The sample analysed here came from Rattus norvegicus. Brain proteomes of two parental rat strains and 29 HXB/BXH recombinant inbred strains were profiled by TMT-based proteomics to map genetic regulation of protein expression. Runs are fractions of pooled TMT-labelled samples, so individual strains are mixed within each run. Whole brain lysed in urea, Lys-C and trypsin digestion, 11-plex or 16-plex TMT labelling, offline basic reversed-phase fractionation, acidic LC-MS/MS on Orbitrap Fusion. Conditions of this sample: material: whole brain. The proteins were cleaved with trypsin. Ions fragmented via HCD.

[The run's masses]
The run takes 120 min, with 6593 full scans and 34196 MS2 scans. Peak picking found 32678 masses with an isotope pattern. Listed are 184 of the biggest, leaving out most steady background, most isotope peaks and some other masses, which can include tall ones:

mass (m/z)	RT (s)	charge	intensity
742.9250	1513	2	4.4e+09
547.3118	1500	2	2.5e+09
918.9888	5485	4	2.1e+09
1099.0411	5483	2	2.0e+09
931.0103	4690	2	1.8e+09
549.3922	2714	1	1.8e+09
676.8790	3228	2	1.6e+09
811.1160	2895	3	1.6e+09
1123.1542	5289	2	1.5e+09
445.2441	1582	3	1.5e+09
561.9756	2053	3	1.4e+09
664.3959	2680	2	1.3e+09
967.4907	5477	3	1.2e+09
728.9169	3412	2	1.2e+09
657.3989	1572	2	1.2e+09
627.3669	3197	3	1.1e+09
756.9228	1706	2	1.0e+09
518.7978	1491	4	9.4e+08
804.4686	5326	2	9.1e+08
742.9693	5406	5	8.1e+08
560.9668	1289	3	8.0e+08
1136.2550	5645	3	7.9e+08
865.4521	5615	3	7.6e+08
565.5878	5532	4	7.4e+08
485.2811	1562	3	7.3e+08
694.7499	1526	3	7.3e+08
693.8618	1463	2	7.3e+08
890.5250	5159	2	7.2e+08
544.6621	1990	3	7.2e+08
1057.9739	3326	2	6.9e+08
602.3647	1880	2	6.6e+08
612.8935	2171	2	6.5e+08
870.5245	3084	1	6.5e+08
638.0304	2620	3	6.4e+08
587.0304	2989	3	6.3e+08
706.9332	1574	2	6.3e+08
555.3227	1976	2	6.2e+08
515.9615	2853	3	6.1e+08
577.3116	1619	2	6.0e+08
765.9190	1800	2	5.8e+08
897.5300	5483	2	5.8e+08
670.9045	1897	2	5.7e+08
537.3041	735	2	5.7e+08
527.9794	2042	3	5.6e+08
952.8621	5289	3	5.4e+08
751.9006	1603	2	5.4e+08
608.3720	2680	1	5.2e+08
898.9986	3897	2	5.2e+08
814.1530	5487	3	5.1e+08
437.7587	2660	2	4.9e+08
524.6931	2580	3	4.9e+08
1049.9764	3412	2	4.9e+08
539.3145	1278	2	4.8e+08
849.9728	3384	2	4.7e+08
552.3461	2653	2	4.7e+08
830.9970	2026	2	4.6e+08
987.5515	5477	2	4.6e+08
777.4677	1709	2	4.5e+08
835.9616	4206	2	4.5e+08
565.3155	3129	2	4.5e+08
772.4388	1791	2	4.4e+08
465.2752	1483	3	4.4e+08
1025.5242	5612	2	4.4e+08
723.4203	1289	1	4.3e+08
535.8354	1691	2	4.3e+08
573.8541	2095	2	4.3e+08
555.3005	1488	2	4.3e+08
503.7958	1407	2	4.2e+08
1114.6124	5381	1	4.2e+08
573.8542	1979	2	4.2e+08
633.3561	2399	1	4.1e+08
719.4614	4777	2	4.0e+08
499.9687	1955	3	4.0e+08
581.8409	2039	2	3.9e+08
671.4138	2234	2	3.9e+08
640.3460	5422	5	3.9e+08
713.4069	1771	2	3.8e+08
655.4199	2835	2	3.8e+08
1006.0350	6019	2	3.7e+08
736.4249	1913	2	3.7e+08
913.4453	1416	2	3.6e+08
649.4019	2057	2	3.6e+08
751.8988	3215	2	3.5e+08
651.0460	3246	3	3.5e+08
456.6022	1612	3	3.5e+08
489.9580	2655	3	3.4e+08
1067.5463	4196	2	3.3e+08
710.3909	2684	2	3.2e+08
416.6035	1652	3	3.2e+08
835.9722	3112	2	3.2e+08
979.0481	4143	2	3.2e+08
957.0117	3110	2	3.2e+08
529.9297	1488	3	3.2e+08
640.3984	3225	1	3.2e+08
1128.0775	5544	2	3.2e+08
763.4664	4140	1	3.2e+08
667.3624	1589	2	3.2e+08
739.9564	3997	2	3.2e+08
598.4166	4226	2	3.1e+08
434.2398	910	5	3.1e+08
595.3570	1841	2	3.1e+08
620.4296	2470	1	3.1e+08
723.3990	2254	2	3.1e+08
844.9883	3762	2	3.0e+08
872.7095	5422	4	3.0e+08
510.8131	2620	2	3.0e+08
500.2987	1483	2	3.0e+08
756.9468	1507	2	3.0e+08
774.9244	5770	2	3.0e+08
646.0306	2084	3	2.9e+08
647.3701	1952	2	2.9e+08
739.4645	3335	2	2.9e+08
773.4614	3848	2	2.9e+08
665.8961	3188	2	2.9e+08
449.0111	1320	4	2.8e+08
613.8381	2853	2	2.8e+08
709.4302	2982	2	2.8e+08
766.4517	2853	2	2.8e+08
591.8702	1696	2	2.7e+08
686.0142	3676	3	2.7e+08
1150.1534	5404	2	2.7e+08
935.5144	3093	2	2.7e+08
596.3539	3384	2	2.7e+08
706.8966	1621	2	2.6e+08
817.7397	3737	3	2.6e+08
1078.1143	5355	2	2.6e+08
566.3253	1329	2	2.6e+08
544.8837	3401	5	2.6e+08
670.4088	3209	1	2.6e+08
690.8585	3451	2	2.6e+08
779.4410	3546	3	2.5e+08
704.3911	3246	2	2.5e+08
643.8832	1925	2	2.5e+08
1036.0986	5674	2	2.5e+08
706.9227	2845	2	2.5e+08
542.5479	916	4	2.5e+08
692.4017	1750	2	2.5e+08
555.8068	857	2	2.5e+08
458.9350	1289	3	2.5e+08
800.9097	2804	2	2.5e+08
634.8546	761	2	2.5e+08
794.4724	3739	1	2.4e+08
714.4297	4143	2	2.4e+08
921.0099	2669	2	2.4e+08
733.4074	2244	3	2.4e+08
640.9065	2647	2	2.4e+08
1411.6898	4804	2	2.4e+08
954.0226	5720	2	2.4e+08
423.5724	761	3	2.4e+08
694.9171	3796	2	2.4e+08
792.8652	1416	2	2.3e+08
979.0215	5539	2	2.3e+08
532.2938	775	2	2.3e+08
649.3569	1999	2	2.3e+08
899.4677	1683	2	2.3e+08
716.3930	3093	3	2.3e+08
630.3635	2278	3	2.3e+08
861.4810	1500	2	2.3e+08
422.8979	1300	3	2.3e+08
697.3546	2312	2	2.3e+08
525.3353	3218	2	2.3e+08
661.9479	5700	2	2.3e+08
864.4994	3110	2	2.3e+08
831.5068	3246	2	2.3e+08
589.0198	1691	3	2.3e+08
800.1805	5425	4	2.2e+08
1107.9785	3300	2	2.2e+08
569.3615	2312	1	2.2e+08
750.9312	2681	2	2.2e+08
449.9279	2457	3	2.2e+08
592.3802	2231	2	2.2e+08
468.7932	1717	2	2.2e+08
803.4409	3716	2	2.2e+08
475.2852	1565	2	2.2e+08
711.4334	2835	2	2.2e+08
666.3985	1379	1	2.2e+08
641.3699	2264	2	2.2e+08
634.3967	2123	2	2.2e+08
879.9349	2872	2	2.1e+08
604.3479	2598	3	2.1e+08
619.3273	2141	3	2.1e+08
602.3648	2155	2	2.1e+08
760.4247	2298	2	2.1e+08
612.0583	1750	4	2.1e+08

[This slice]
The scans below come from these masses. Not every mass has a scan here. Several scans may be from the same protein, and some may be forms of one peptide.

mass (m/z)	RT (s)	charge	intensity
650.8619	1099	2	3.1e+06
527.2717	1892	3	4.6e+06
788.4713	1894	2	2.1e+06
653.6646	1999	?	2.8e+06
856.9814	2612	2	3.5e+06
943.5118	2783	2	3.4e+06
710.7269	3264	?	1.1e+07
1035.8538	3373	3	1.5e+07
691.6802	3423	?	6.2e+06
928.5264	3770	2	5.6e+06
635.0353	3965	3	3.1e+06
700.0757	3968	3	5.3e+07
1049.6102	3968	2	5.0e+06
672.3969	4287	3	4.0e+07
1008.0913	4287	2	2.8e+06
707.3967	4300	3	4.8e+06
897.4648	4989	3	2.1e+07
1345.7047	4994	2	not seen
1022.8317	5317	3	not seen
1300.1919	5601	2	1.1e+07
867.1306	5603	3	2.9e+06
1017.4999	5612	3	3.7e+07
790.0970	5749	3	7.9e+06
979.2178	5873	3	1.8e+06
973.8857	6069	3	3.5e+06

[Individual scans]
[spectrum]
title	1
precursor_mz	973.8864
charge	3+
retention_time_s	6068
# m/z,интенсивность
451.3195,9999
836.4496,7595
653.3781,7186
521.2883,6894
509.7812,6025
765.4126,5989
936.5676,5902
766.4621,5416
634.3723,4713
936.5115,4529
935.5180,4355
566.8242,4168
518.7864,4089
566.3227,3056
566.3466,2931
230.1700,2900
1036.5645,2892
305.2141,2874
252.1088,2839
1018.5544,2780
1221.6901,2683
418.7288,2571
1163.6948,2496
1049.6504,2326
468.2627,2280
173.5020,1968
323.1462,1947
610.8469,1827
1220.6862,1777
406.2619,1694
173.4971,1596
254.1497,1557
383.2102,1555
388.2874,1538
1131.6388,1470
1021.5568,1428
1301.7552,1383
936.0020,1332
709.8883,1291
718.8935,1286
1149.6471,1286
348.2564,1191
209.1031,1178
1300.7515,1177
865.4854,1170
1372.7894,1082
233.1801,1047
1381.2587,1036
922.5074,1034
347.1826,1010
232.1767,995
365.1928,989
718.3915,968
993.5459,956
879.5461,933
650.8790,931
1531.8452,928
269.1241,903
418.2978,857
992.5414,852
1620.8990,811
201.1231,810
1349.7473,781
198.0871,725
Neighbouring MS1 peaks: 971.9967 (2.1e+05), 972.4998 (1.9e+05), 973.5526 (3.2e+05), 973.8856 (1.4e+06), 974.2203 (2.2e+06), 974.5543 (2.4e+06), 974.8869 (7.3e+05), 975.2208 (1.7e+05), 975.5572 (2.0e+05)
Top hit: [TMTpro]-TDLMAVTLAQSLAHNIGIISDK[TMTpro], 0.99
Protein: ADAM metallopeptidase domain 22 (Adam22, A0A8I5Y6E8)
Peak labels:
201.1231: int VT
209.1031: int AH
252.1088: int HN
305.2141: intact tag
323.1462: int AHN
365.1928: int HNI
406.2619: b1
451.3195: y1
521.2883: b2
566.3466: y2
634.3723: b3
650.8790: y9 2+
653.3781: y3
765.4126: b4
766.4621: y4
836.4496: b5
879.5461: y5
935.5180: b6
936.0020: b15 2+
936.5676: y6
992.5414: b16 2+
1018.5544: b7-H2O
1036.5645: b7
1049.6504: y7
1131.6388: b8-H2O
1149.6471: b8
1163.6948: y8
1220.6862: b9
1300.7515: y9
1301.7552: y9 isotope
1531.8452: b12-NH3

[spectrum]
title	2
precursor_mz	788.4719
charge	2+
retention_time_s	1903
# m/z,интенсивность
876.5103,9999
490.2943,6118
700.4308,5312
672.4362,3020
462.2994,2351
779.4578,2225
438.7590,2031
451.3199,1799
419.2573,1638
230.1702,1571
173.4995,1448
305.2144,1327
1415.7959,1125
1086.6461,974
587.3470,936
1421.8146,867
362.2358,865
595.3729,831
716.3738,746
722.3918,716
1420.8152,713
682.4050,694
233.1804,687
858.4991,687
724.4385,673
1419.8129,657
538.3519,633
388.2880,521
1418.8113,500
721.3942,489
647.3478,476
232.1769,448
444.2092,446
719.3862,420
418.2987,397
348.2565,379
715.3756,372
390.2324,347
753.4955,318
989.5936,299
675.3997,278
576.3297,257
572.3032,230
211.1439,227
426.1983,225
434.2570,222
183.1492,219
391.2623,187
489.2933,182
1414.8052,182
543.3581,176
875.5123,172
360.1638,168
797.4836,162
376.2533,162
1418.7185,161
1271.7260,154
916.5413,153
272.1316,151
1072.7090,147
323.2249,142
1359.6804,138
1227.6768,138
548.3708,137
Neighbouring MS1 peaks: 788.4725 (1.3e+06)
Top hit: [TMTpro]-GGAPLPPSGSK[TMTpro], 0.99
Protein: Vesicular inhibitory amino acid transporter (Slc32a1, O35458)
Peak labels:
183.1492: int PL-CO
211.1439: int PL
305.2144: intact tag
362.2358: b1
390.2324: y5 2+
391.2623: a2
419.2573: b2
426.1983: int PPSGS
438.7590: y6 2+
451.3199: y1
462.2994: a3
490.2943: b3
538.3519: y2
587.3470: b4
595.3729: y3
672.4362: a5
682.4050: y4
700.4308: b5
779.4578: y5
797.4836: b6
858.4991: y6-H2O
876.5103: y6
989.5936: y7
1086.6461: y8

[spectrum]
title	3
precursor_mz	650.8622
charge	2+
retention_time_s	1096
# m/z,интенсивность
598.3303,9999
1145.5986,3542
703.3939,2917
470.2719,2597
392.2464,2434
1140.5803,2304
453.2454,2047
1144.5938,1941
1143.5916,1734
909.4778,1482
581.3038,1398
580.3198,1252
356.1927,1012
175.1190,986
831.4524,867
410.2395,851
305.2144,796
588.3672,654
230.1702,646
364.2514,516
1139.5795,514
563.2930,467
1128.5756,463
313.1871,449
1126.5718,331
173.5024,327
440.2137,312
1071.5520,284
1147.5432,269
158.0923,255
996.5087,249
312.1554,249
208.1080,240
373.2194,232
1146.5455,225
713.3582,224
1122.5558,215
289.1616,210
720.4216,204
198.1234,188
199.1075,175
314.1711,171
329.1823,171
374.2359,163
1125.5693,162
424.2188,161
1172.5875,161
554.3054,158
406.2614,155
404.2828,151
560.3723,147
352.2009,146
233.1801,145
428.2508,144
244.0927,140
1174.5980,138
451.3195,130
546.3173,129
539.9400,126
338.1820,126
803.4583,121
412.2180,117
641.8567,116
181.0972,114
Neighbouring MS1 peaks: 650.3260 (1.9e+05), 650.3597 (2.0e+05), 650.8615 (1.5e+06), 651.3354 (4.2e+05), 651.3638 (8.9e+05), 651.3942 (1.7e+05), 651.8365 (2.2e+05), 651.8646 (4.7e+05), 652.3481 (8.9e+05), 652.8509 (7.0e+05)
Top hit: [TMTpro]-SPVDQPPTR, 0.99
Protein: Myocardin related transcription factor B (Mrtfb, A0A8I6GJE3)
Peak labels:
158.0923: y1-NH3
175.1190: y1
181.0972: int PT-H2O
199.1075: int PT
244.0927: int DQ
305.2144: intact tag
312.1554: int PVD
356.1927: y3-NH3
364.2514: a1
373.2194: y3
392.2464: b1
424.2188: int QPPT
440.2137: int PVDQ
453.2454: y4-NH3
470.2719: y4
560.3723: a3
580.3198: y5-H2O
581.3038: y5-NH3
588.3672: b3
598.3303: y5
641.8567: precursor-H2O 2+
703.3939: b4
713.3582: y6
803.4583: a5
831.4524: b5
909.4778: y8

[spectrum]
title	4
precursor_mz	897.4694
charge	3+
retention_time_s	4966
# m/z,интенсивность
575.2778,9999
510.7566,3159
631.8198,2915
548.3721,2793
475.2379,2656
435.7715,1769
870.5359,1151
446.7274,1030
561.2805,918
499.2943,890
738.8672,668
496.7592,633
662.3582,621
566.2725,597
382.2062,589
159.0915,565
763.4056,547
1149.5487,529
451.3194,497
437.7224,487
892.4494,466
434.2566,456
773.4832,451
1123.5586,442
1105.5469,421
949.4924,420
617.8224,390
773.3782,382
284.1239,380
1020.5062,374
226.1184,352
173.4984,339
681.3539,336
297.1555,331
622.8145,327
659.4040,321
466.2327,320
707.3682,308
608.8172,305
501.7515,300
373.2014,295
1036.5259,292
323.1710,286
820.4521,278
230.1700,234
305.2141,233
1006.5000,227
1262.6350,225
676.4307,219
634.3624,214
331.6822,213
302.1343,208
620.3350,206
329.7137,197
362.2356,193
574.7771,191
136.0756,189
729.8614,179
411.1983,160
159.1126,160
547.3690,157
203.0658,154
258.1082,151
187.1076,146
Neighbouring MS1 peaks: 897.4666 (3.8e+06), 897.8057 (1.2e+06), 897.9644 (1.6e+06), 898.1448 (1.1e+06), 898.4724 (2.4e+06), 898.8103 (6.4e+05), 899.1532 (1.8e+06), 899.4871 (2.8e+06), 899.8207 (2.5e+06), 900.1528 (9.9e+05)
Top hit: [TMTpro]-EWSLESSPAQNWTPPQPK[TMTpro], 0.99
Protein: ADP-ribosylation factor GTPase-activating protein 1 (Arfgap1, Q62848)
Peak labels:
159.0915: Imm-W
297.1555: int PAQ
305.2141: intact tag
323.1710: int PPQ
411.1983: int PAQN
434.2566: b1
435.7715: y5 2+
451.3194: y1
548.3721: y2
620.3350: b2
659.4040: y3-NH3
676.4307: y3
707.3682: b3
773.4832: y4
820.4521: b4
870.5359: y5
949.4924: b5
1036.5259: b6
1105.5469: b7-H2O
1123.5586: b7

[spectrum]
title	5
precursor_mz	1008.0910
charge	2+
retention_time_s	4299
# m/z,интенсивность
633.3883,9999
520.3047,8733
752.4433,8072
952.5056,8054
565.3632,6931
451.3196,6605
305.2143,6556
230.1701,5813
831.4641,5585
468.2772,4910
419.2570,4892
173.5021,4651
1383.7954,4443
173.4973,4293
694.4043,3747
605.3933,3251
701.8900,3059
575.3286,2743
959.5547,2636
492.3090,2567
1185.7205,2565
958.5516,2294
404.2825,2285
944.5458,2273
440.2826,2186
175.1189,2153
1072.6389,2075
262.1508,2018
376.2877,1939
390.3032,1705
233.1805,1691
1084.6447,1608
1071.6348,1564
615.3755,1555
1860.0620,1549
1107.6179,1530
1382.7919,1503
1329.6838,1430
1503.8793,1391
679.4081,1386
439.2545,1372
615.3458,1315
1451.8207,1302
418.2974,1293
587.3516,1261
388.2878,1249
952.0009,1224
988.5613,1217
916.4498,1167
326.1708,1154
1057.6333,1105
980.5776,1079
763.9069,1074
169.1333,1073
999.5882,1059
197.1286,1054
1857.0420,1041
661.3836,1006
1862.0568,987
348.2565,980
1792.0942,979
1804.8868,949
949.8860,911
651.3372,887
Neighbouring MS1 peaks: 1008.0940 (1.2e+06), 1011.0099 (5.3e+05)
Top hit: [TMTpro]-NTLPVELLHENK[TMTpro], 0.99
Protein: Reticulon-3 (Rtn3, Q6RJR6)
Peak labels:
305.2143: intact tag
326.1708: int PVE
419.2570: b1
439.2545: int LPVE
451.3196: y1
492.3090: a2
520.3047: b2
565.3632: y2
605.3933: a3
615.3755: b3-H2O
633.3883: b3
694.4043: y3
831.4641: y4
944.5458: y5
958.5516: b6
959.5547: b6 isotope
1057.6333: y6
1071.6348: b7
1072.6389: b7 isotope
1382.7919: y9

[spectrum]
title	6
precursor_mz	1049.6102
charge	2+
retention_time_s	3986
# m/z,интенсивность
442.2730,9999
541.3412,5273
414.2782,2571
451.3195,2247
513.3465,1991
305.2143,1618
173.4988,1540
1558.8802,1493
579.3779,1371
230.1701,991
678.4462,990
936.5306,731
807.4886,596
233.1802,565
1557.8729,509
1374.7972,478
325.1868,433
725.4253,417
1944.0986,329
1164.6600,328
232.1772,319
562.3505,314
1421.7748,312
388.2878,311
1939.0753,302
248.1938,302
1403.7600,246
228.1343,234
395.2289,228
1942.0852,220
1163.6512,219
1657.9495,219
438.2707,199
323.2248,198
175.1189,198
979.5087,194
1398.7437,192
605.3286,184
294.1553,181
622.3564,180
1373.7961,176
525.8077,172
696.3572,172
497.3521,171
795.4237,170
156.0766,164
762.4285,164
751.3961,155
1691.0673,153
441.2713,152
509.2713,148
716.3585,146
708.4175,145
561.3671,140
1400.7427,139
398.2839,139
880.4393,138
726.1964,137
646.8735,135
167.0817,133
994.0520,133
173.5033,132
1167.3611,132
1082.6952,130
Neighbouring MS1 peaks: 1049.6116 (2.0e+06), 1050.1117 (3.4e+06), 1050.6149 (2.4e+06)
Top hit: [TMTpro]-HVPSPLNLEEVQK[TMTpro], 0.99
Protein: SH3-containing GRB2-like protein 3-interacting protein 1 (Sgip1, P0DJJ3)
Peak labels:
228.1343: int LN
305.2143: intact tag
325.1868: int PLN
395.2289: int PSPL
414.2782: a1
438.2707: int PLNL
442.2730: b1
451.3195: y1
509.2713: int PSPLN
513.3465: a2
541.3412: b2
561.3671: y2-H2O
562.3505: y2-NH3
579.3779: y2
622.3564: int PSPLNL
678.4462: y3
696.3572: int PLNLEE
725.4253: b4
807.4886: y4
936.5306: y5
1163.6512: y7
1373.7961: y9
1403.7600: b10-NH3
1557.8729: y11

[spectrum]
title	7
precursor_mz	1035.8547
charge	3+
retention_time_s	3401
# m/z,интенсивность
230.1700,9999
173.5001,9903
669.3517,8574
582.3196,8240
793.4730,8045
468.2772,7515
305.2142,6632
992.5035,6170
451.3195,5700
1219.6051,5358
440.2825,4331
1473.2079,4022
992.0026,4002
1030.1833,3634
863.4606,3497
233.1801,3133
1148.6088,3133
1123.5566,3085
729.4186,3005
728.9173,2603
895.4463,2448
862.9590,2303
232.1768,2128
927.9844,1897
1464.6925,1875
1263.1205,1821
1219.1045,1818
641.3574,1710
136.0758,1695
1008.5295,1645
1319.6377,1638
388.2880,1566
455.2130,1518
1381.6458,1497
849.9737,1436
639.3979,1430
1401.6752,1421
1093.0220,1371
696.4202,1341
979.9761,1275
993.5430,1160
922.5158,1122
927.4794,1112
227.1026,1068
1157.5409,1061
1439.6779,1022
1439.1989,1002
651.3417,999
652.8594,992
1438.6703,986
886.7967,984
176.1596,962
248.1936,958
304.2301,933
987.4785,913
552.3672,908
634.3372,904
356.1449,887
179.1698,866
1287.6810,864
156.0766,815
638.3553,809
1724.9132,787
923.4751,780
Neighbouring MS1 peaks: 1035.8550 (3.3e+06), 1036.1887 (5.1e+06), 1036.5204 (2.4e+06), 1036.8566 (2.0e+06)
Top hit: [TMTpro]-YNSPELDEEGYSIRPEEPGSTK[TMTpro], 0.99
Protein: SH3-containing GRB2-like protein 3-interacting protein 1 (Sgip1, P0DJJ3)
Peak labels:
136.0758: Imm-Y
227.1026: int PE
305.2142: intact tag
356.1449: int PEE
440.2825: a1
451.3195: y1
455.2130: int PELD
468.2772: b1
552.3672: y2
582.3196: b2
639.3979: y3
641.3574: a3
651.3417: b3-H2O
652.8594: y9 2+
669.3517: b3
696.4202: y4
793.4730: y5
862.9590: y13 2+
863.4606: y13 2+ isotope
895.4463: b5
922.5158: y6
927.4794: y14 2+
927.9844: y14 2+ isotope
992.0026: y15 2+
992.5035: y15 2+ isotope
1008.5295: b6
1030.1833: precursor-NH3 3+
1123.5566: b7
1148.6088: y8
1219.1045: y19 2+
1287.6810: y9-NH3
1319.6377: y21 2+
1381.6458: b9
1438.6703: b10
1439.6779: b10 isotope
1724.9132: y13

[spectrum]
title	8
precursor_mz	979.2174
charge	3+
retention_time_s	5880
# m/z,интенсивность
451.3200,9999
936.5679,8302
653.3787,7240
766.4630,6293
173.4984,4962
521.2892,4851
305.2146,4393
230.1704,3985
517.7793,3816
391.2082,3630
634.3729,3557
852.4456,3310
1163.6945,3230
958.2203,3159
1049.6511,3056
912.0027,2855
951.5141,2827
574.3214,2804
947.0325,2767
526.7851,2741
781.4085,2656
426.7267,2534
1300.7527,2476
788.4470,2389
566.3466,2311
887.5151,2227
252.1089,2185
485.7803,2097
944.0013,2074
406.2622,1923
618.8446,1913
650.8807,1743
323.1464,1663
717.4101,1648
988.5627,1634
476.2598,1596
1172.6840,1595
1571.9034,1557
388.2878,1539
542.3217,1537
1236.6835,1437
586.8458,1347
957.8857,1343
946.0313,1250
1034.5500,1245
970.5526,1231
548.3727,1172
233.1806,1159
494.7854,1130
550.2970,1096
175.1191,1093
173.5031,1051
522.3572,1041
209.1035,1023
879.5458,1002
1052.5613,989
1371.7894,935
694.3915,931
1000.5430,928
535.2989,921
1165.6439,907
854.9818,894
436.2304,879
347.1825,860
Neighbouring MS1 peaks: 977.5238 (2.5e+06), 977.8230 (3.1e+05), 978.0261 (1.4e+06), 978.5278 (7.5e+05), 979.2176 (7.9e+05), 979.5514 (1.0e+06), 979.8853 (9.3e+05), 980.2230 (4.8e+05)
Against scan 1, the neutral mass is about 15.99 Da heavier. Shared peaks include that scan's y3, y4, y5, y6, y7, y8, y9 and y9 2+. Moved by the same mass: that scan's b4 to 781.4085, b5 to 852.4456, b6 to 951.5141, b7 to 1052.5613, b8 to 1165.6439.
Top hit: [TMTpro]-TDLM[Oxidation]AVTLAQSLAHNIGIISDK[TMTpro], 0.99
Protein: ADAM metallopeptidase domain 22 (Adam22, A0A8I5Y6E8)
Peak labels:
209.1035: int AH
252.1089: int HN
305.2146: intact tag
323.1464: int AHN
406.2622: b1
436.2304: int LAHN
451.3200: y1
521.2892: b2
566.3466: y2
634.3729: b3
650.8807: y9 2+
653.3787: y3
717.4101: b4-CH4SO
766.4630: y4
781.4085: b4
788.4470: b5-CH4SO
852.4456: b5
879.5458: y5
887.5151: b6-CH4SO
936.5679: y6
944.0013: b15 2+
951.5141: b6
957.8857: precursor-CH4SO 3+
958.2203: precursor-CH4SO 3+ isotope
988.5627: b7-CH4SO
1000.5430: b16 2+
1034.5500: b7-H2O
1049.6511: y7
1052.5613: b7
1163.6945: y8
1165.6439: b8
1172.6840: b9-CH4SO
1236.6835: b9
1300.7527: y9
1371.7894: y10
1571.9034: y12

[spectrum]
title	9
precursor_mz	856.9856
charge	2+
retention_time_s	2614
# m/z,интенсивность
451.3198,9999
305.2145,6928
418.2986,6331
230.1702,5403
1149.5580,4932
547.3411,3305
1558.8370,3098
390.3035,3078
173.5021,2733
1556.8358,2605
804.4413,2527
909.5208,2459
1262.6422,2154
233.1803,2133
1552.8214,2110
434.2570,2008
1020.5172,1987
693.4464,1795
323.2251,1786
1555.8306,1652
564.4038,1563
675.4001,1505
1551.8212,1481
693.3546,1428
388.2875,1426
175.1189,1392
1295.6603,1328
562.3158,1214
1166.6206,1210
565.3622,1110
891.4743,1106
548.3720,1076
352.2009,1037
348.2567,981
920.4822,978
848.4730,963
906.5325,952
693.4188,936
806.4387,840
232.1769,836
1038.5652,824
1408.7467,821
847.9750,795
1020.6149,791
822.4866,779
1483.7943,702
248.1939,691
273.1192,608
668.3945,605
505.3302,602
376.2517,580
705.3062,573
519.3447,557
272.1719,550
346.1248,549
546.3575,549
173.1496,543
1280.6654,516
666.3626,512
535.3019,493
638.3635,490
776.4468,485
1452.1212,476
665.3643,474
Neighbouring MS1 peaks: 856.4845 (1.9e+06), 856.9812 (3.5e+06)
Top hit: [TMTpro]-LEQESEEIK[TMTpro], 0.90
Protein: PHD finger protein 3 (Phf3, D3ZKI5)
Peak labels:
305.2145: intact tag
346.1248: int ESE
390.3035: a1
418.2986: b1
451.3198: y1
519.3447: a2
547.3411: b2
564.4038: y2
675.4001: b3
693.4464: y3
776.4468: a4
804.4413: b4
822.4866: y4
847.9750: precursor-H2O 2+
848.4730: precursor-NH3 2+
891.4743: b5
909.5208: y5
1020.5172: b6
1038.5652: y6
1149.5580: b7
1166.6206: y7
1262.6422: b8
1295.6603: y8

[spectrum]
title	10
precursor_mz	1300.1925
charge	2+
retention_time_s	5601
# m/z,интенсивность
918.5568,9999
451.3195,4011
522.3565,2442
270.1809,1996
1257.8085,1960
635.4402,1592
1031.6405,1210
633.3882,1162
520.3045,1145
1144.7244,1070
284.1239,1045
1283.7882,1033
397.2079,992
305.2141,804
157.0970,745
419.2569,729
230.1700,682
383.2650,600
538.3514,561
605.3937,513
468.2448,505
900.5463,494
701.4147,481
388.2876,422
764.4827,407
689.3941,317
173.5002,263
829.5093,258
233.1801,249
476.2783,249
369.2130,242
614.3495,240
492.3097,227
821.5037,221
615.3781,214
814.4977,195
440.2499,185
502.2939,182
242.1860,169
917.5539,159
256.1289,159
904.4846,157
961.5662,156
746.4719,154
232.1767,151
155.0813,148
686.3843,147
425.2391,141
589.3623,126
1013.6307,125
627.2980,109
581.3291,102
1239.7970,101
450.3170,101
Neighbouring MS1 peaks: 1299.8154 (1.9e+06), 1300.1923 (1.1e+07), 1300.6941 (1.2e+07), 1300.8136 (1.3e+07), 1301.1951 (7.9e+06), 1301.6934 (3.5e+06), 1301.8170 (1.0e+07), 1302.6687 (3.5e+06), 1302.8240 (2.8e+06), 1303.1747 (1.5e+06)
Top hit: [TMTpro]-NTLPVLDSDESYFLYSK[TMTpro], 0.99
Protein: Ig gamma-2C chain C region (P20762)
Peak labels:
305.2141: intact tag
419.2569: b1
425.2391: int PVLD
451.3195: y1
492.3097: a2
502.2939: b2-H2O
520.3045: b2
538.3514: y2
605.3937: a3
615.3781: b3-H2O
627.2980: int PVLDSD
633.3882: b3
701.4147: y3
814.4977: y4
829.5093: b5
961.5662: y5

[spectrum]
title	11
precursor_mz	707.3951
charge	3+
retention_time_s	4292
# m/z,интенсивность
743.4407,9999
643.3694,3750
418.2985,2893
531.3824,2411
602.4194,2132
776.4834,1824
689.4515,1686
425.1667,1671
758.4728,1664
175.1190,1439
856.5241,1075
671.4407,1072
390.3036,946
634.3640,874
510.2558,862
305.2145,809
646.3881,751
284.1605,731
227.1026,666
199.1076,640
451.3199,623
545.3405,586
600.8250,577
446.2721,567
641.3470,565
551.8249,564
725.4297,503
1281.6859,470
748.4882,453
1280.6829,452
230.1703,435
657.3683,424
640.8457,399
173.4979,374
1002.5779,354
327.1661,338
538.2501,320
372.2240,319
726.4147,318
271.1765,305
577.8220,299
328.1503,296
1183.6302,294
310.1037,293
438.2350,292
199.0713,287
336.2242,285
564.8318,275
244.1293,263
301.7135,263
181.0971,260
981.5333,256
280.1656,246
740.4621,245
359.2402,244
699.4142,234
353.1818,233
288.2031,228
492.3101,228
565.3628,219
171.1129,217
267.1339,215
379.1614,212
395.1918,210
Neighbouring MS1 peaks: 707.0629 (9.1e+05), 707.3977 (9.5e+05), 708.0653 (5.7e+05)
Top hit: [TMTpro]-IIASSPEM[Oxidation]DLPTVSALR, 0.90
Protein: Pyrroline-5-carboxylate reductase 2 (Pycr2, Q6AY23)
Peak labels:
171.1129: int PT-CO
175.1190: y1
181.0971: int PT-H2O
199.1076: int PT
227.1026: int PE
271.1765: y2-NH3
288.2031: y2
305.2145: intact tag
359.2402: y3
372.2240: y7 2+
390.3036: a1
418.2985: b1
446.2721: y4
531.3824: b2
545.3405: y5
602.4194: b3
646.3881: y6
671.4407: b4-H2O
689.4515: b4
725.4297: y7-H2O
726.4147: y7-NH3
743.4407: y7
748.4882: a5
758.4728: b5-H2O
776.4834: b5
856.5241: y8
1002.5779: b7
1183.6302: y11-CH4SO
1280.6829: y12-CH4SO
1281.6859: y12-CH4SO isotope

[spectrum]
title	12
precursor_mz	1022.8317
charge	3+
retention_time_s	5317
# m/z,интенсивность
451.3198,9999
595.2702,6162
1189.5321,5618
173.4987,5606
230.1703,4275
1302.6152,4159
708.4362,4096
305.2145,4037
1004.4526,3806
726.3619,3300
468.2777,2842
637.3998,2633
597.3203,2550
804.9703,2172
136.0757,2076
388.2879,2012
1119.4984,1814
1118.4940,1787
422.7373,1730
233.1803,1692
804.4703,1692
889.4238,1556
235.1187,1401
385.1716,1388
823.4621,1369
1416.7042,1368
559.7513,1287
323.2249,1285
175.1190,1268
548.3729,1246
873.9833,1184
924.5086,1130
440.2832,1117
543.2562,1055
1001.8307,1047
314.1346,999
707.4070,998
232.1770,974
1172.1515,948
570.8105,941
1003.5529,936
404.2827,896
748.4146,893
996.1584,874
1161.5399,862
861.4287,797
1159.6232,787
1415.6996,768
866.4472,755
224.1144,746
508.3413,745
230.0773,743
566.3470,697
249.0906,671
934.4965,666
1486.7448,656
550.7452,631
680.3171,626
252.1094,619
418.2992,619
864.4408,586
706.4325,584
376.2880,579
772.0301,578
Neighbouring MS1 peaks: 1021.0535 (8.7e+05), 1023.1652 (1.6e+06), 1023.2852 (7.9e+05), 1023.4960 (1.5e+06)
Top hit: [TMTpro]-YEEYDNAIITMM[Oxidation]NHPTDAWK[TMTpro], 0.55; else [TMTpro]-YEEYDNAIITM[Oxidation]MNHPTDAWK[TMTpro], 0.45
Protein: Clathrin heavy chain 1 (Cltc, P11442)
Peak labels (first sequence):
136.0757: Imm-Y
224.1144: int NH-CO
230.0773: int DN
235.1187: int HP
252.1094: int NH
305.2145: intact tag
314.1346: int PTD
385.1716: int PTDA
440.2832: a1
451.3198: y1
468.2777: b1
570.8105: y7-H2O 2+
597.3203: b2
637.3998: y2
708.4362: y3
726.3619: b3
823.4621: y4
861.4287: a4
889.4238: b4
924.5086: y5
1003.5529: y6-H2O
1004.4526: b5
1118.4940: b6
1119.4984: b6 isotope
1161.5399: a7
1189.5321: b7
1302.6152: b8
1415.6996: b9
1486.7448: y10-CH4SO

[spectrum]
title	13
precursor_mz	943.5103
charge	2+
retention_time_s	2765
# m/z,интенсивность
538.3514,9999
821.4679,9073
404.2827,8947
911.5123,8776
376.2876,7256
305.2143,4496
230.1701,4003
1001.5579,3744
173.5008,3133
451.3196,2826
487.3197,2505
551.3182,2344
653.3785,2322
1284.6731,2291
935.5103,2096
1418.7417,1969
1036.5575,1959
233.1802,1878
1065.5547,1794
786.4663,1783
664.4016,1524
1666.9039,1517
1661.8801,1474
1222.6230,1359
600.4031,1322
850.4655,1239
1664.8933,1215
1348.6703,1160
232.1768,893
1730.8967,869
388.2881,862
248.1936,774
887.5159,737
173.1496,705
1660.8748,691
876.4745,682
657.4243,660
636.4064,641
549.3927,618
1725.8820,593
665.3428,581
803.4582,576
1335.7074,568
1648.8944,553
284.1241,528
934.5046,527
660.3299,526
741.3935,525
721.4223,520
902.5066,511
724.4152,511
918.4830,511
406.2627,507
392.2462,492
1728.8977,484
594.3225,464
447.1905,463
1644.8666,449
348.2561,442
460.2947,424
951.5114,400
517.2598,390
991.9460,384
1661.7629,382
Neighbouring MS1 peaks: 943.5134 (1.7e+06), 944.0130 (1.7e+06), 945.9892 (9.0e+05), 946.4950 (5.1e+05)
Top hit: [TMTpro]-VM[Oxidation]LGETNPADSK[TMTpro], 0.90
Peak labels:
284.1241: int PAD
305.2143: intact tag
376.2876: a1
404.2827: b1
447.1905: int M[Oxidation]LGE
451.3196: y1
487.3197: b2-CH4SO
538.3514: y2
551.3182: b2
600.4031: b3-CH4SO
636.4064: a3
653.3785: y3
657.4243: b4-CH4SO
664.4016: b3
721.4223: b4
724.4152: y4
786.4663: b5-CH4SO
803.4582: y5-H2O
821.4679: y5
850.4655: b5
887.5159: b6-CH4SO
911.5123: precursor-CH4SO 2+
918.4830: y6-NH3
934.5046: precursor-H2O 2+
935.5103: y6
951.5114: b6
1001.5579: b7-CH4SO
1036.5575: y7
1065.5547: b7
1222.6230: y9
1284.6731: b10-CH4SO
1335.7074: y10
1348.6703: b10
1418.7417: y11-CH4SO

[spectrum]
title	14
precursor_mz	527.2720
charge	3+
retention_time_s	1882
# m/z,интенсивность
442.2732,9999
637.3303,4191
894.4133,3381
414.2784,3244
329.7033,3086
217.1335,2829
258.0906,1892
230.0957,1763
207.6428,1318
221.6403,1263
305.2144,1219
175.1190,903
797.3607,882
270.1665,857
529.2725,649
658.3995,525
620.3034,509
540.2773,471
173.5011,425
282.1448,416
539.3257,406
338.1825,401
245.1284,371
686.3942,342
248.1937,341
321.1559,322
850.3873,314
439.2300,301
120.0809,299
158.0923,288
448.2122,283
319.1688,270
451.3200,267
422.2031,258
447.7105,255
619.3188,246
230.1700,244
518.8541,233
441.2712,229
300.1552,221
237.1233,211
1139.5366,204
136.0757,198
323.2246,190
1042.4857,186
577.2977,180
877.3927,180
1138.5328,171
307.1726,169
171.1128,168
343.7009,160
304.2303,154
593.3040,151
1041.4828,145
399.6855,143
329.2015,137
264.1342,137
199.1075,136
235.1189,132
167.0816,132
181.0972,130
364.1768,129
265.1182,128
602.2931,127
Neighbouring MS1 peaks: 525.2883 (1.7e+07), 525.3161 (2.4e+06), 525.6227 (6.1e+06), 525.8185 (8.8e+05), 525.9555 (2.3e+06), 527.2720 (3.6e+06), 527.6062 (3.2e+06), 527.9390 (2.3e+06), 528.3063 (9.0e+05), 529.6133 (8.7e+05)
Top hit: [TMTpro]-HPFPC[Carbamidomethyl]PTTYR, 0.99
Protein: NADPH--cytochrome P450 reductase (Por, P00388)
Peak labels:
120.0809: Imm-F
136.0757: Imm-Y
158.0923: y1-NH3
171.1128: int PT-CO
175.1190: y1
181.0972: int PT-H2O
199.1075: int PT
217.1335: int PF-CO
221.6403: b1 2+
230.0957: int PC[Carbamidomethyl]-CO
237.1233: int TY-CO
245.1284: int PF
258.0906: int PC[Carbamidomethyl]
265.1182: int TY
270.1665: b2 2+
282.1448: int PTT-H2O
300.1552: int PTT
305.2144: intact tag
319.1688: y5 2+
321.1559: y2-NH3
338.1825: y2
343.7009: b3 2+
414.2784: a1
422.2031: y3-NH3
439.2300: y3
442.2732: b1
447.7105: y7 2+
448.2122: y7 2+ isotope
539.3257: b2
540.2773: y4
619.3188: y5-H2O
620.3034: y5-NH3
637.3303: y5
658.3995: a3
686.3942: b3
797.3607: y6
877.3927: y7-NH3
894.4133: y7
1041.4828: y8
1042.4857: y8 isotope
1138.5328: y9
1139.5366: y9 isotope

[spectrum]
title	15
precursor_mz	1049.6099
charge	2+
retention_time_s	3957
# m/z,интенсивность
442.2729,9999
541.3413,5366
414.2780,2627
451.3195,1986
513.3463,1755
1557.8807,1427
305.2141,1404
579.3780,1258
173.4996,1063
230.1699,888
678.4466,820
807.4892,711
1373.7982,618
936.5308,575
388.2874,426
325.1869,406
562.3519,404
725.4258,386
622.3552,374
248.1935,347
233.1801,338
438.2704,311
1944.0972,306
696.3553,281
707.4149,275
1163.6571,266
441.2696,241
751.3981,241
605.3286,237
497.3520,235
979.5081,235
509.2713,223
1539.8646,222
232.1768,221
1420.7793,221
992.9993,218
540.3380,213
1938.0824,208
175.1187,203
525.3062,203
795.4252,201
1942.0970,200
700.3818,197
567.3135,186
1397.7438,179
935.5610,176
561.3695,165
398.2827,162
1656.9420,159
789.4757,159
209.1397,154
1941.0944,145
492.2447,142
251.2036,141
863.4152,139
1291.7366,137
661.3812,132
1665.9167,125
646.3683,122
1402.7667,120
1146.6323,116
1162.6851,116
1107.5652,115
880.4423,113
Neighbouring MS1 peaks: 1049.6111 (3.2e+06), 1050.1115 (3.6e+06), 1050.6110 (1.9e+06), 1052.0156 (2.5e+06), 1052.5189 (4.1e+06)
The same precursor as scan 6 and at about the same time. The peaks in common include that scan's y1, y2, y3, y4, y5, y7, y9 and y11.
Top hit: [TMTpro]-HVPSPLNLEEVQK[TMTpro], 0.99
Protein: SH3-containing GRB2-like protein 3-interacting protein 1 (Sgip1, P0DJJ3)
Peak labels:
305.2141: intact tag
325.1869: int PLN
414.2780: a1
438.2704: int PLNL
442.2729: b1
451.3195: y1
509.2713: int PSPLN
513.3463: a2
525.3062: b7 2+
541.3413: b2
561.3695: y2-H2O
562.3519: y2-NH3
567.3135: int PLNLE
579.3780: y2
622.3552: int PSPLNL
646.3683: b9 2+
678.4466: y3
696.3553: int PLNLEE
707.4149: b4-H2O
725.4258: b4
789.4757: y4-H2O
807.4892: y4
935.5610: b6
936.5308: y5
1146.6323: y7-NH3
1162.6851: b8
1163.6571: y7
1291.7366: b9
1373.7982: y9
1402.7667: b10-H2O
1420.7793: b10
1539.8646: y11-H2O
1557.8807: y11
1656.9420: y12

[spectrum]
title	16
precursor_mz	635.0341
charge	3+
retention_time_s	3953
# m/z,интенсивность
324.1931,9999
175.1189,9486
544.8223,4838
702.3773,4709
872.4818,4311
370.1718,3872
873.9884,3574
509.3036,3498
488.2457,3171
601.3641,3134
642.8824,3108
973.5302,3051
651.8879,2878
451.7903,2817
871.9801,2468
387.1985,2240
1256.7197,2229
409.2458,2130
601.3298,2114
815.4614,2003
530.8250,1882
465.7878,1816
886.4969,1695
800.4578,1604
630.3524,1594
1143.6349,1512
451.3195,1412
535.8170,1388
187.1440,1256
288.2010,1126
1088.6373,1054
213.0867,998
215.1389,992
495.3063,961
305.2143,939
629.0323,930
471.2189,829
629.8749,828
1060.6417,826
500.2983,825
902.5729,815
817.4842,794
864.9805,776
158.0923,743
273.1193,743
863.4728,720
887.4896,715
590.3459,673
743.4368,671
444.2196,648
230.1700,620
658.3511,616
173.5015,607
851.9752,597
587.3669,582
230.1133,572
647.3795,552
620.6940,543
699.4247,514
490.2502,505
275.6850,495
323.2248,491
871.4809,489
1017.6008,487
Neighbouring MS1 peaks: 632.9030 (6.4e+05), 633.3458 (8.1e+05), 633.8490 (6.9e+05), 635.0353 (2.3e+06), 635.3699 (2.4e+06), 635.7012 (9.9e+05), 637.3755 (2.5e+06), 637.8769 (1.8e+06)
Top hit: [TMTpro]-RADIGISALTITPDR, 0.99
Protein: Glutamate receptor ionotropic, delta-2 (Grid2, Q63226)
Peak labels:
158.0923: y1-NH3
175.1189: y1
187.1440: int LT-CO
213.0867: int PD
215.1389: int LT
273.1193: y2-NH3
305.2143: intact tag
324.1931: b3 2+
370.1718: y3-NH3
387.1985: y3
409.2458: b5 2+
465.7878: b6 2+
471.2189: y4-NH3
488.2457: y4
500.2983: b7-H2O 2+
509.3036: b7 2+
535.8170: b8-H2O 2+
544.8223: b8 2+
601.3298: y5
601.3641: b9 2+
629.0323: precursor-H2O 3+
630.3524: b3-NH3
642.8824: b10-H2O 2+
647.3795: b3
651.8879: b10 2+
699.4247: b11-H2O 2+
702.3773: y6
743.4368: b4-NH3
800.4578: b5-NH3
815.4614: y7
817.4842: b5
886.4969: y8
973.5302: y9
1017.6008: b7
1060.6417: a8
1088.6373: b8
1143.6349: y11
1256.7197: y12

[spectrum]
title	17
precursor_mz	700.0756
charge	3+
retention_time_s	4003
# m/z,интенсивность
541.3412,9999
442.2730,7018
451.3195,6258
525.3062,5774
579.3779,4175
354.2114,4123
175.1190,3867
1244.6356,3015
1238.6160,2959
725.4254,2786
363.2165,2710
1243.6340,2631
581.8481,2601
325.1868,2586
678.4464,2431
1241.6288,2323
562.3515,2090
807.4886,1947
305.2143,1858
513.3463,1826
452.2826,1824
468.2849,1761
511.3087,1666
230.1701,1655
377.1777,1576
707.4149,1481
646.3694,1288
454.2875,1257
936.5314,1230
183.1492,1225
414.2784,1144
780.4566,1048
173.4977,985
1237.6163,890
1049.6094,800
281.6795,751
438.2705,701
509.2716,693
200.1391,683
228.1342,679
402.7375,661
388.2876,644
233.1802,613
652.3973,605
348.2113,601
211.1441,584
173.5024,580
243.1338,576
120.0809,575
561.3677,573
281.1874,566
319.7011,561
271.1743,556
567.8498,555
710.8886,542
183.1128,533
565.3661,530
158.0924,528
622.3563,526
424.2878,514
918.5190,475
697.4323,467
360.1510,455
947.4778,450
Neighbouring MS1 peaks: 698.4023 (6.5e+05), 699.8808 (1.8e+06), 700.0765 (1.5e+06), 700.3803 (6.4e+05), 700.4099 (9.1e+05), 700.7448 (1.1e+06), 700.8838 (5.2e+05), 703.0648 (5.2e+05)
Same neutral mass as scan 15, at another charge. The peaks in common include that scan's b4, b7 2+, b9 2+, y1, y2, y3, y4 and y5.
Top hit: [TMTpro]-HVPSPLNLEEVQK[TMTpro], 0.99
Protein: SH3-containing GRB2-like protein 3-interacting protein 1 (Sgip1, P0DJJ3)
Peak labels:
183.1492: int PL-CO
200.1391: int LN-CO
211.1441: int PL
228.1342: int LN
243.1338: int LE
271.1743: b2 2+
281.6795: y2-NH3 2+
305.2143: intact tag
319.7011: b3 2+
325.1868: int PLN
354.2114: b4-H2O 2+
363.2165: b4 2+
402.7375: b5-H2O 2+
414.2784: a1
438.2705: int PLNL
442.2730: b1
451.3195: y1
468.2849: b6 2+
509.2716: int PSPLN
513.3463: a2
525.3062: b7 2+
541.3412: b2
561.3677: y2-H2O
562.3515: y2-NH3
579.3779: y2
581.8481: b8 2+
622.3563: int PSPLNL
646.3694: b9 2+
678.4464: y3
697.4323: a4
707.4149: b4-H2O
710.8886: b10 2+
725.4254: b4
807.4886: y4
918.5190: y5-H2O
936.5314: y5
1049.6094: b7

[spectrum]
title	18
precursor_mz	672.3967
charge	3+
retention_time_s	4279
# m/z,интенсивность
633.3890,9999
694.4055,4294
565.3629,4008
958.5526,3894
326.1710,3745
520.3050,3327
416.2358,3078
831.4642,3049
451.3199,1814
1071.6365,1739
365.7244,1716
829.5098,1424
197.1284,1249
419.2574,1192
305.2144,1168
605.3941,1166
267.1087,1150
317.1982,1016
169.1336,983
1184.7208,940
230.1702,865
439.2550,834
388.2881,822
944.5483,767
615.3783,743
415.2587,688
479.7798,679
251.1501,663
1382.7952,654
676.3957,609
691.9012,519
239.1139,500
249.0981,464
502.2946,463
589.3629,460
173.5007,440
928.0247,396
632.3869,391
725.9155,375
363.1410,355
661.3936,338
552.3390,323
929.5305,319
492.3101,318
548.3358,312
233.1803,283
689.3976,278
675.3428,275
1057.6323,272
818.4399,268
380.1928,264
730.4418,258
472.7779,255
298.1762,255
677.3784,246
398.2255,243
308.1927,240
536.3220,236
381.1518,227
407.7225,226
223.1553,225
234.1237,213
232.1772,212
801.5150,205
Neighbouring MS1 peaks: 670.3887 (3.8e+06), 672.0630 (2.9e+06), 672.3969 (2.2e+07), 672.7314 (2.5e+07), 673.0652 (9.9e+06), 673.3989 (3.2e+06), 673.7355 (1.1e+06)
The same neutral mass as scan 5, at another charge and at about the same time. Shared peaks include scan 5's b7, y1, y2, y3, y4, y5, y6 and y9.
Top hit: [TMTpro]-NTLPVELLHENK[TMTpro], 0.99
Protein: Reticulon-3 (Rtn3, Q6RJR6)
Peak labels:
169.1336: int PV-CO
197.1284: int PV
223.1553: int LH-CO
239.1139: int HE-CO
249.0981: int HE-H2O
251.1501: int LH
267.1087: int HE
305.2144: intact tag
326.1710: int PVE
363.1410: int HEN-H2O
380.1928: int LHE
381.1518: int HEN
407.7225: y4-NH3 2+
416.2358: y4 2+
419.2574: b1
439.2550: int LPVE
451.3199: y1
472.7779: y5 2+
492.3101: a2
502.2946: b2-H2O
520.3050: b2
548.3358: y2-NH3
552.3390: int PVELL
565.3629: y2
605.3941: a3
615.3783: b3-H2O
633.3890: b3
661.3936: b9 2+
676.3957: y3-H2O
677.3784: y3-NH3
689.3976: int PVELLH
691.9012: y9 2+
694.4055: y3
725.9155: b10 2+
730.4418: b4
801.5150: a5
829.5098: b5
831.4642: y4
944.5483: y5
958.5526: b6
1057.6323: y6
1071.6365: b7
1184.7208: b8
1382.7952: y9

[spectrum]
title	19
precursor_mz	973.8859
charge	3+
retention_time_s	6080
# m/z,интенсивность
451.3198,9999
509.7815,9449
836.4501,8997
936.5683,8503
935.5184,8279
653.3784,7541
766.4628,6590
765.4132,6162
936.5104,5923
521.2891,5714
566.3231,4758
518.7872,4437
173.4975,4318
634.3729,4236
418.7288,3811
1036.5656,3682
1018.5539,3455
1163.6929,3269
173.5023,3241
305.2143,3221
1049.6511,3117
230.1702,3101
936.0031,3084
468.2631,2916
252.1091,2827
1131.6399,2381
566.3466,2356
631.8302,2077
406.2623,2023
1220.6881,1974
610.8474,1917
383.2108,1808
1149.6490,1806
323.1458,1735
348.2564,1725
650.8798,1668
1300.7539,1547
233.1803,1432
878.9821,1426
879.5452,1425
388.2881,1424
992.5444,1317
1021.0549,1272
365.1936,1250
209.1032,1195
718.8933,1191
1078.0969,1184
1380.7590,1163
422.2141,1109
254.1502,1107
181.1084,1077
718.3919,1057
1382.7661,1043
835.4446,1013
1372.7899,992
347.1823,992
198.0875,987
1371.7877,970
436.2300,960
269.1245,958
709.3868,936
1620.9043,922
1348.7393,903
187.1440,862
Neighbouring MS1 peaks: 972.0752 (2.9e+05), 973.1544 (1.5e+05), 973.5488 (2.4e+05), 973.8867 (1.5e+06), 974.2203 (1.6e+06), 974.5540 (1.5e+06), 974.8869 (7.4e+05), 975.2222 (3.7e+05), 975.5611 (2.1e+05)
The same precursor as scan 1 and at about the same time. The peaks in common include scan 1's y3, y4, y5, y6, y7, y8, y9 and y9 2+.
Top hit: [TMTpro]-TDLMAVTLAQSLAHNIGIISDK[TMTpro], 0.99
Protein: ADAM metallopeptidase domain 22 (Adam22, A0A8I5Y6E8)
Peak labels:
181.1084: int AH-CO
209.1032: int AH
252.1091: int HN
305.2143: intact tag
323.1458: int AHN
365.1936: int HNI
406.2623: b1
422.2141: int HNIG
436.2300: int LAHN
451.3198: y1
521.2891: b2
566.3466: y2
634.3729: b3
650.8798: y9 2+
653.3784: y3
765.4132: b4
766.4628: y4
836.4501: b5
878.9821: b14 2+
879.5452: y5
935.5184: b6
936.0031: b15 2+
936.5104: b15 2+ isotope
936.5683: y6
992.5444: b16 2+
1018.5539: b7-H2O
1021.0549: b17 2+
1036.5656: b7
1049.6511: y7
1131.6399: b8-H2O
1149.6490: b8
1163.6929: y8
1220.6881: b9
1300.7539: y9
1348.7393: b10
1371.7877: y10
1372.7899: y10 isotope

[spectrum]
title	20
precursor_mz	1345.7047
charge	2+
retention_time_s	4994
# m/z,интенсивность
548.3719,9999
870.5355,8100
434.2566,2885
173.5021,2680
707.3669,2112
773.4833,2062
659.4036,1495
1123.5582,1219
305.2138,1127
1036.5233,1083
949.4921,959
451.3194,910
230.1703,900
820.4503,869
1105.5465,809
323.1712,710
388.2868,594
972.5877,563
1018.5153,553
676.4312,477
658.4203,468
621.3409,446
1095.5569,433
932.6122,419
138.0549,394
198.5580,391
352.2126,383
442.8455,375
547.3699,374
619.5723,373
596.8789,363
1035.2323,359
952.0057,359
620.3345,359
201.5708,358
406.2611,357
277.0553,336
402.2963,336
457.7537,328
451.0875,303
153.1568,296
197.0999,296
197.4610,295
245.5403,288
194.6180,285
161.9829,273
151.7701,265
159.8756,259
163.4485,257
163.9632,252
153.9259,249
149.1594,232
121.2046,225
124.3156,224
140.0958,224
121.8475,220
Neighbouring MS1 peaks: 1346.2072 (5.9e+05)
Same neutral mass as scan 4, in a different charge state and at about the same time. Recurring here: that scan's b5, b6, b7, y1, y2, y3, y4 and y5.
Top hit: [TMTpro]-EWSLESSPAQNWTPPQPK[TMTpro], 0.99
Protein: ADP-ribosylation factor GTPase-activating protein 1 (Arfgap1, Q62848)
Peak labels:
305.2138: intact tag
323.1712: int PPQ
406.2611: a1
434.2566: b1
451.3194: y1
548.3719: y2
620.3345: b2
658.4203: y3-H2O
659.4036: y3-NH3
676.4312: y3
707.3669: b3
773.4833: y4
820.4503: b4
870.5355: y5
949.4921: b5
1018.5153: b6-H2O
1036.5233: b6
1095.5569: a7
1105.5465: b7-H2O
1123.5582: b7

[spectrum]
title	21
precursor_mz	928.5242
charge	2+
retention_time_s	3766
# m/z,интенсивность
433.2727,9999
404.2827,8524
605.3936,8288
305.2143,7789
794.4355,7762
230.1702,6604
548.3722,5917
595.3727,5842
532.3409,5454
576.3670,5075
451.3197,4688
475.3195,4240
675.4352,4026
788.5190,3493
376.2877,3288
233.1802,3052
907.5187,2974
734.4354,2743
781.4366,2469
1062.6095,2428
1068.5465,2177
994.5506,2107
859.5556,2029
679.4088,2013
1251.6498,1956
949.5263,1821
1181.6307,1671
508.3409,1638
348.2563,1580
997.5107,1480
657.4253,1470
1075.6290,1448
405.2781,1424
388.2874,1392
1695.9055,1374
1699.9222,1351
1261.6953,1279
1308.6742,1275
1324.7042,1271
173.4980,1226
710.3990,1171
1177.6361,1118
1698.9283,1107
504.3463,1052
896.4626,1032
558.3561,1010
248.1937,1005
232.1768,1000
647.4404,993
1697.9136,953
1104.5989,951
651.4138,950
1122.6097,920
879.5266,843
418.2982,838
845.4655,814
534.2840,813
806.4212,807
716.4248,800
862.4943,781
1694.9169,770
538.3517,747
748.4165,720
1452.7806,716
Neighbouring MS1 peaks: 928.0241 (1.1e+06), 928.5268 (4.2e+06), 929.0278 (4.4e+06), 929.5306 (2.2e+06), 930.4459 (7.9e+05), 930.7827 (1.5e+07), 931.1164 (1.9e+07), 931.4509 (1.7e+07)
Top hit: [TMTpro]-QVFDLSQEGPK[TMTpro], 0.99
Protein: Diacylglycerol kinase iota (Dgki, F1MAB7)
Peak labels:
305.2143: intact tag
405.2781: a1
433.2727: b1
451.3197: y1
504.3463: a2
532.3409: b2
548.3722: y2
605.3936: y3
651.4138: a3
679.4088: b3
716.4248: y4-H2O
734.4354: y4
794.4355: b4
845.4655: y5-NH3
862.4943: y5
879.5266: a5
907.5187: b5
949.5263: y6
994.5506: b6
1062.6095: y7
1104.5989: b7-H2O
1122.6097: b7
1177.6361: y8
1251.6498: b8
1308.6742: b9
1324.7042: y9
Probably mixed in: [TMTpro]-VATVLATDADSGK[TMTpro] (2+), giving b2 475.3195, y2 508.3409, b3 576.3670, y3 595.3727, b4 675.4352, y4 710.3990, y5 781.4366, b5 788.5190, b6 859.5556, y6 896.4626, y7 997.5107, y8 1068.5465, b8 1075.6290, y9 1181.6307, b10 1261.6953, y12 1452.7806

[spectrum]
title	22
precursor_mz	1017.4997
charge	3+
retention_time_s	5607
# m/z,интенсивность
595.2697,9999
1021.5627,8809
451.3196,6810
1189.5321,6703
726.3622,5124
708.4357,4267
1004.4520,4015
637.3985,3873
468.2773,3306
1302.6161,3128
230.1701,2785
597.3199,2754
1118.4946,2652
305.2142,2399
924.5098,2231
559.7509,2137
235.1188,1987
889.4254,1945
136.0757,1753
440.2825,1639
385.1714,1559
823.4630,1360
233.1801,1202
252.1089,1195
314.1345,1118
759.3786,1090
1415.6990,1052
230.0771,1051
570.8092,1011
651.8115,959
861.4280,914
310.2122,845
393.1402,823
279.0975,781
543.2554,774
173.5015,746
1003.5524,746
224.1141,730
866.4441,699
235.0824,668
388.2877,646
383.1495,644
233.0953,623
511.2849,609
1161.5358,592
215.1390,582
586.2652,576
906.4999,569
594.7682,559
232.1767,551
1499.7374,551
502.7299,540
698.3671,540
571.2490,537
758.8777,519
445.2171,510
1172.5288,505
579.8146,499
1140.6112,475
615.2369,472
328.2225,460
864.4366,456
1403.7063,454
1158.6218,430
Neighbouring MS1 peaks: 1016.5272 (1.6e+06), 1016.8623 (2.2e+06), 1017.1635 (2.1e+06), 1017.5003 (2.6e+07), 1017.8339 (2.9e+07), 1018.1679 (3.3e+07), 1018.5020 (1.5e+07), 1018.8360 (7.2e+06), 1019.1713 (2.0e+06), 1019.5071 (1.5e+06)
Top hit: [TMTpro]-YEEYDNAIITMMNHPTDAWK[TMTpro], 0.99
Protein: Clathrin heavy chain 1 (Cltc, P11442)
Peak labels:
136.0757: Imm-Y
215.1390: int IT
224.1141: int NH-CO
230.0771: int DN
233.0953: int TM
235.1188: int HP
252.1089: int NH
279.0975: int YD
305.2142: intact tag
310.2122: int IIT-H2O
314.1345: int PTD
328.2225: int IIT
383.1495: int MNH
385.1714: int PTDA
393.1402: int YDN
440.2825: a1
451.3196: y1
468.2773: b1
511.2849: y6 2+
570.8092: y7-H2O 2+
571.2490: int PTDAW
579.8146: y7 2+
597.3199: b2
637.3985: y2
698.3671: a3
708.4357: y3
726.3622: b3
758.8777: y10-H2O 2+
823.4630: y4
861.4280: a4
889.4254: b4
906.4999: y5-H2O
924.5098: y5
1003.5524: y6-H2O
1004.4520: b5
1021.5627: y6
1118.4946: b6
1140.6112: y7-H2O
1158.6218: y7
1161.5358: a7
1189.5321: b7
1302.6161: b8
1403.7063: y9
1415.6990: b9

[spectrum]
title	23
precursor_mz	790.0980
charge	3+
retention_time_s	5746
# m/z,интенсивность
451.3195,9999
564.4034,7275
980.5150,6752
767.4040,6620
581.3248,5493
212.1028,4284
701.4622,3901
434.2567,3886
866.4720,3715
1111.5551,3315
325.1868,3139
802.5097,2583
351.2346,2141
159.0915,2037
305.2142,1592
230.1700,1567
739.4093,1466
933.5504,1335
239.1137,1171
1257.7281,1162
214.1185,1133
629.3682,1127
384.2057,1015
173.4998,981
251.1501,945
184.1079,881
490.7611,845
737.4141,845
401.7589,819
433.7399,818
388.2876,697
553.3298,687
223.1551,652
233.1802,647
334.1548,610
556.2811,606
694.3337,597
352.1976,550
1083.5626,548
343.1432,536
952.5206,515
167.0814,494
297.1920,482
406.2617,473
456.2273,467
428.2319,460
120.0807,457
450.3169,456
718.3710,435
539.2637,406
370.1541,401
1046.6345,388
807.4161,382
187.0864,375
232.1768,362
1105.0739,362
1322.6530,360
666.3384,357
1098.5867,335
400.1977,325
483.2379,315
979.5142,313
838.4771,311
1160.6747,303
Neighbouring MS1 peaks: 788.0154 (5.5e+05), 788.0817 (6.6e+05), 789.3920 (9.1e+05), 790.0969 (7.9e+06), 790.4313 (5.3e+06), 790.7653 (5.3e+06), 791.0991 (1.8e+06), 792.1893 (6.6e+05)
Top hit: [TMTpro]-EFWVNMPNLMTHLK[TMTpro], 0.99
Protein: SH3-containing GRB2-like protein 3-interacting protein 1 (Sgip1, P0DJJ3)
Peak labels:
120.0807: Imm-F
159.0915: Imm-W
184.1079: int PN-CO
212.1028: int PN
214.1185: int VN
223.1551: int HL-CO
239.1137: int TH
251.1501: int HL
305.2142: intact tag
325.1868: int PNL
334.1548: int FW
343.1432: int NMP
351.2346: y3 2+
352.1976: int THL
370.1541: int MTH
400.1977: int WVN
401.7589: y4 2+
406.2617: a1
434.2567: b1
451.3195: y1
456.2273: int MPNL
483.2379: int LMTH
553.3298: a2
564.4034: y2
581.3248: b2
629.3682: y8 2+
694.3337: int PNLMTH
701.4622: y3
739.4093: a3
767.4040: b3
802.5097: y4
838.4771: a4
866.4720: b4
933.5504: y5
952.5206: a5
980.5150: b5
1046.6345: y6
1083.5626: a6
1111.5551: b6
1160.6747: y7
1257.7281: y8
1322.6530: b8

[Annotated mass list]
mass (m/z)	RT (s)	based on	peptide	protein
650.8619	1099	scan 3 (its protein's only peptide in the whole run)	[TMTpro]-SPVDQPPTR	Mrtfb (rests on one peptide)
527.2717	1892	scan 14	[TMTpro]-HPFPC[Carbamidomethyl]PTTYR	Por
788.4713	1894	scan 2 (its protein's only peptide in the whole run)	[TMTpro]-GGAPLPPSGSK[TMTpro]	Slc32a1 (rests on one peptide)
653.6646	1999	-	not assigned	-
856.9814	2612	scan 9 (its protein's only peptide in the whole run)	[TMTpro]-LEQESEEIK[TMTpro]	Phf3 (rests on one peptide)
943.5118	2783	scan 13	[TMTpro]-VM[Oxidation]LGETNPADSK[TMTpro]	-
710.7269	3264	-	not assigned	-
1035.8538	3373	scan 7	[TMTpro]-YNSPELDEEGYSIRPEEPGSTK[TMTpro]	Sgip1
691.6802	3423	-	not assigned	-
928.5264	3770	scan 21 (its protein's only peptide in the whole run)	[TMTpro]-QVFDLSQEGPK[TMTpro]	Dgki (rests on one peptide)
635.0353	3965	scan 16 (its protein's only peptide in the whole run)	[TMTpro]-RADIGISALTITPDR	Grid2 (rests on one peptide)
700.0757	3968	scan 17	[TMTpro]-HVPSPLNLEEVQK[TMTpro]	Sgip1
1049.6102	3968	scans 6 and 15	[TMTpro]-HVPSPLNLEEVQK[TMTpro]	Sgip1
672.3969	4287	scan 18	[TMTpro]-NTLPVELLHENK[TMTpro]	Rtn3
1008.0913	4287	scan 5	[TMTpro]-NTLPVELLHENK[TMTpro]	Rtn3
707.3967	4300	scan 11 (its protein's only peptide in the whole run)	[TMTpro]-IIASSPEM[Oxidation]DLPTVSALR	Pycr2 (rests on one peptide)
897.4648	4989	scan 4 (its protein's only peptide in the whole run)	[TMTpro]-EWSLESSPAQNWTPPQPK[TMTpro]	Arfgap1 (rests on one peptide)
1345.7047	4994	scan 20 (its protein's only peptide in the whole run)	[TMTpro]-EWSLESSPAQNWTPPQPK[TMTpro]	Arfgap1 (rests on one peptide)
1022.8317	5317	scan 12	[TMTpro]-YEEYDNAIITMM[Oxidation]NHPTDAWK[TMTpro] (site uncertain)	Cltc
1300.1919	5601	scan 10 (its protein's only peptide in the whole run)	[TMTpro]-NTLPVLDSDESYFLYSK[TMTpro]	Ig gamma-2C chain C region (P20762) (rests on one peptide)
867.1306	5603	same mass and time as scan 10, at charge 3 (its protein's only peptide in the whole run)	[TMTpro]-NTLPVLDSDESYFLYSK[TMTpro]	Ig gamma-2C chain C region (P20762) (rests on one peptide)
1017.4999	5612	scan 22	[TMTpro]-YEEYDNAIITMMNHPTDAWK[TMTpro]	Cltc
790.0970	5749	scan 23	[TMTpro]-EFWVNMPNLMTHLK[TMTpro]	Sgip1
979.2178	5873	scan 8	[TMTpro]-TDLM[Oxidation]AVTLAQSLAHNIGIISDK[TMTpro]	Adam22
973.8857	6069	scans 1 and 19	[TMTpro]-TDLMAVTLAQSLAHNIGIISDK[TMTpro]	Adam22

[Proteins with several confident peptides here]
- Scans 6, 7, 15, 17 and 23: 3 peptides of SH3-containing GRB2-like protein 3-interacting protein 1 (Sgip1, P0DJJ3). These scans cover residues 76-97, 368-380 and 643-656 of its 827 residues.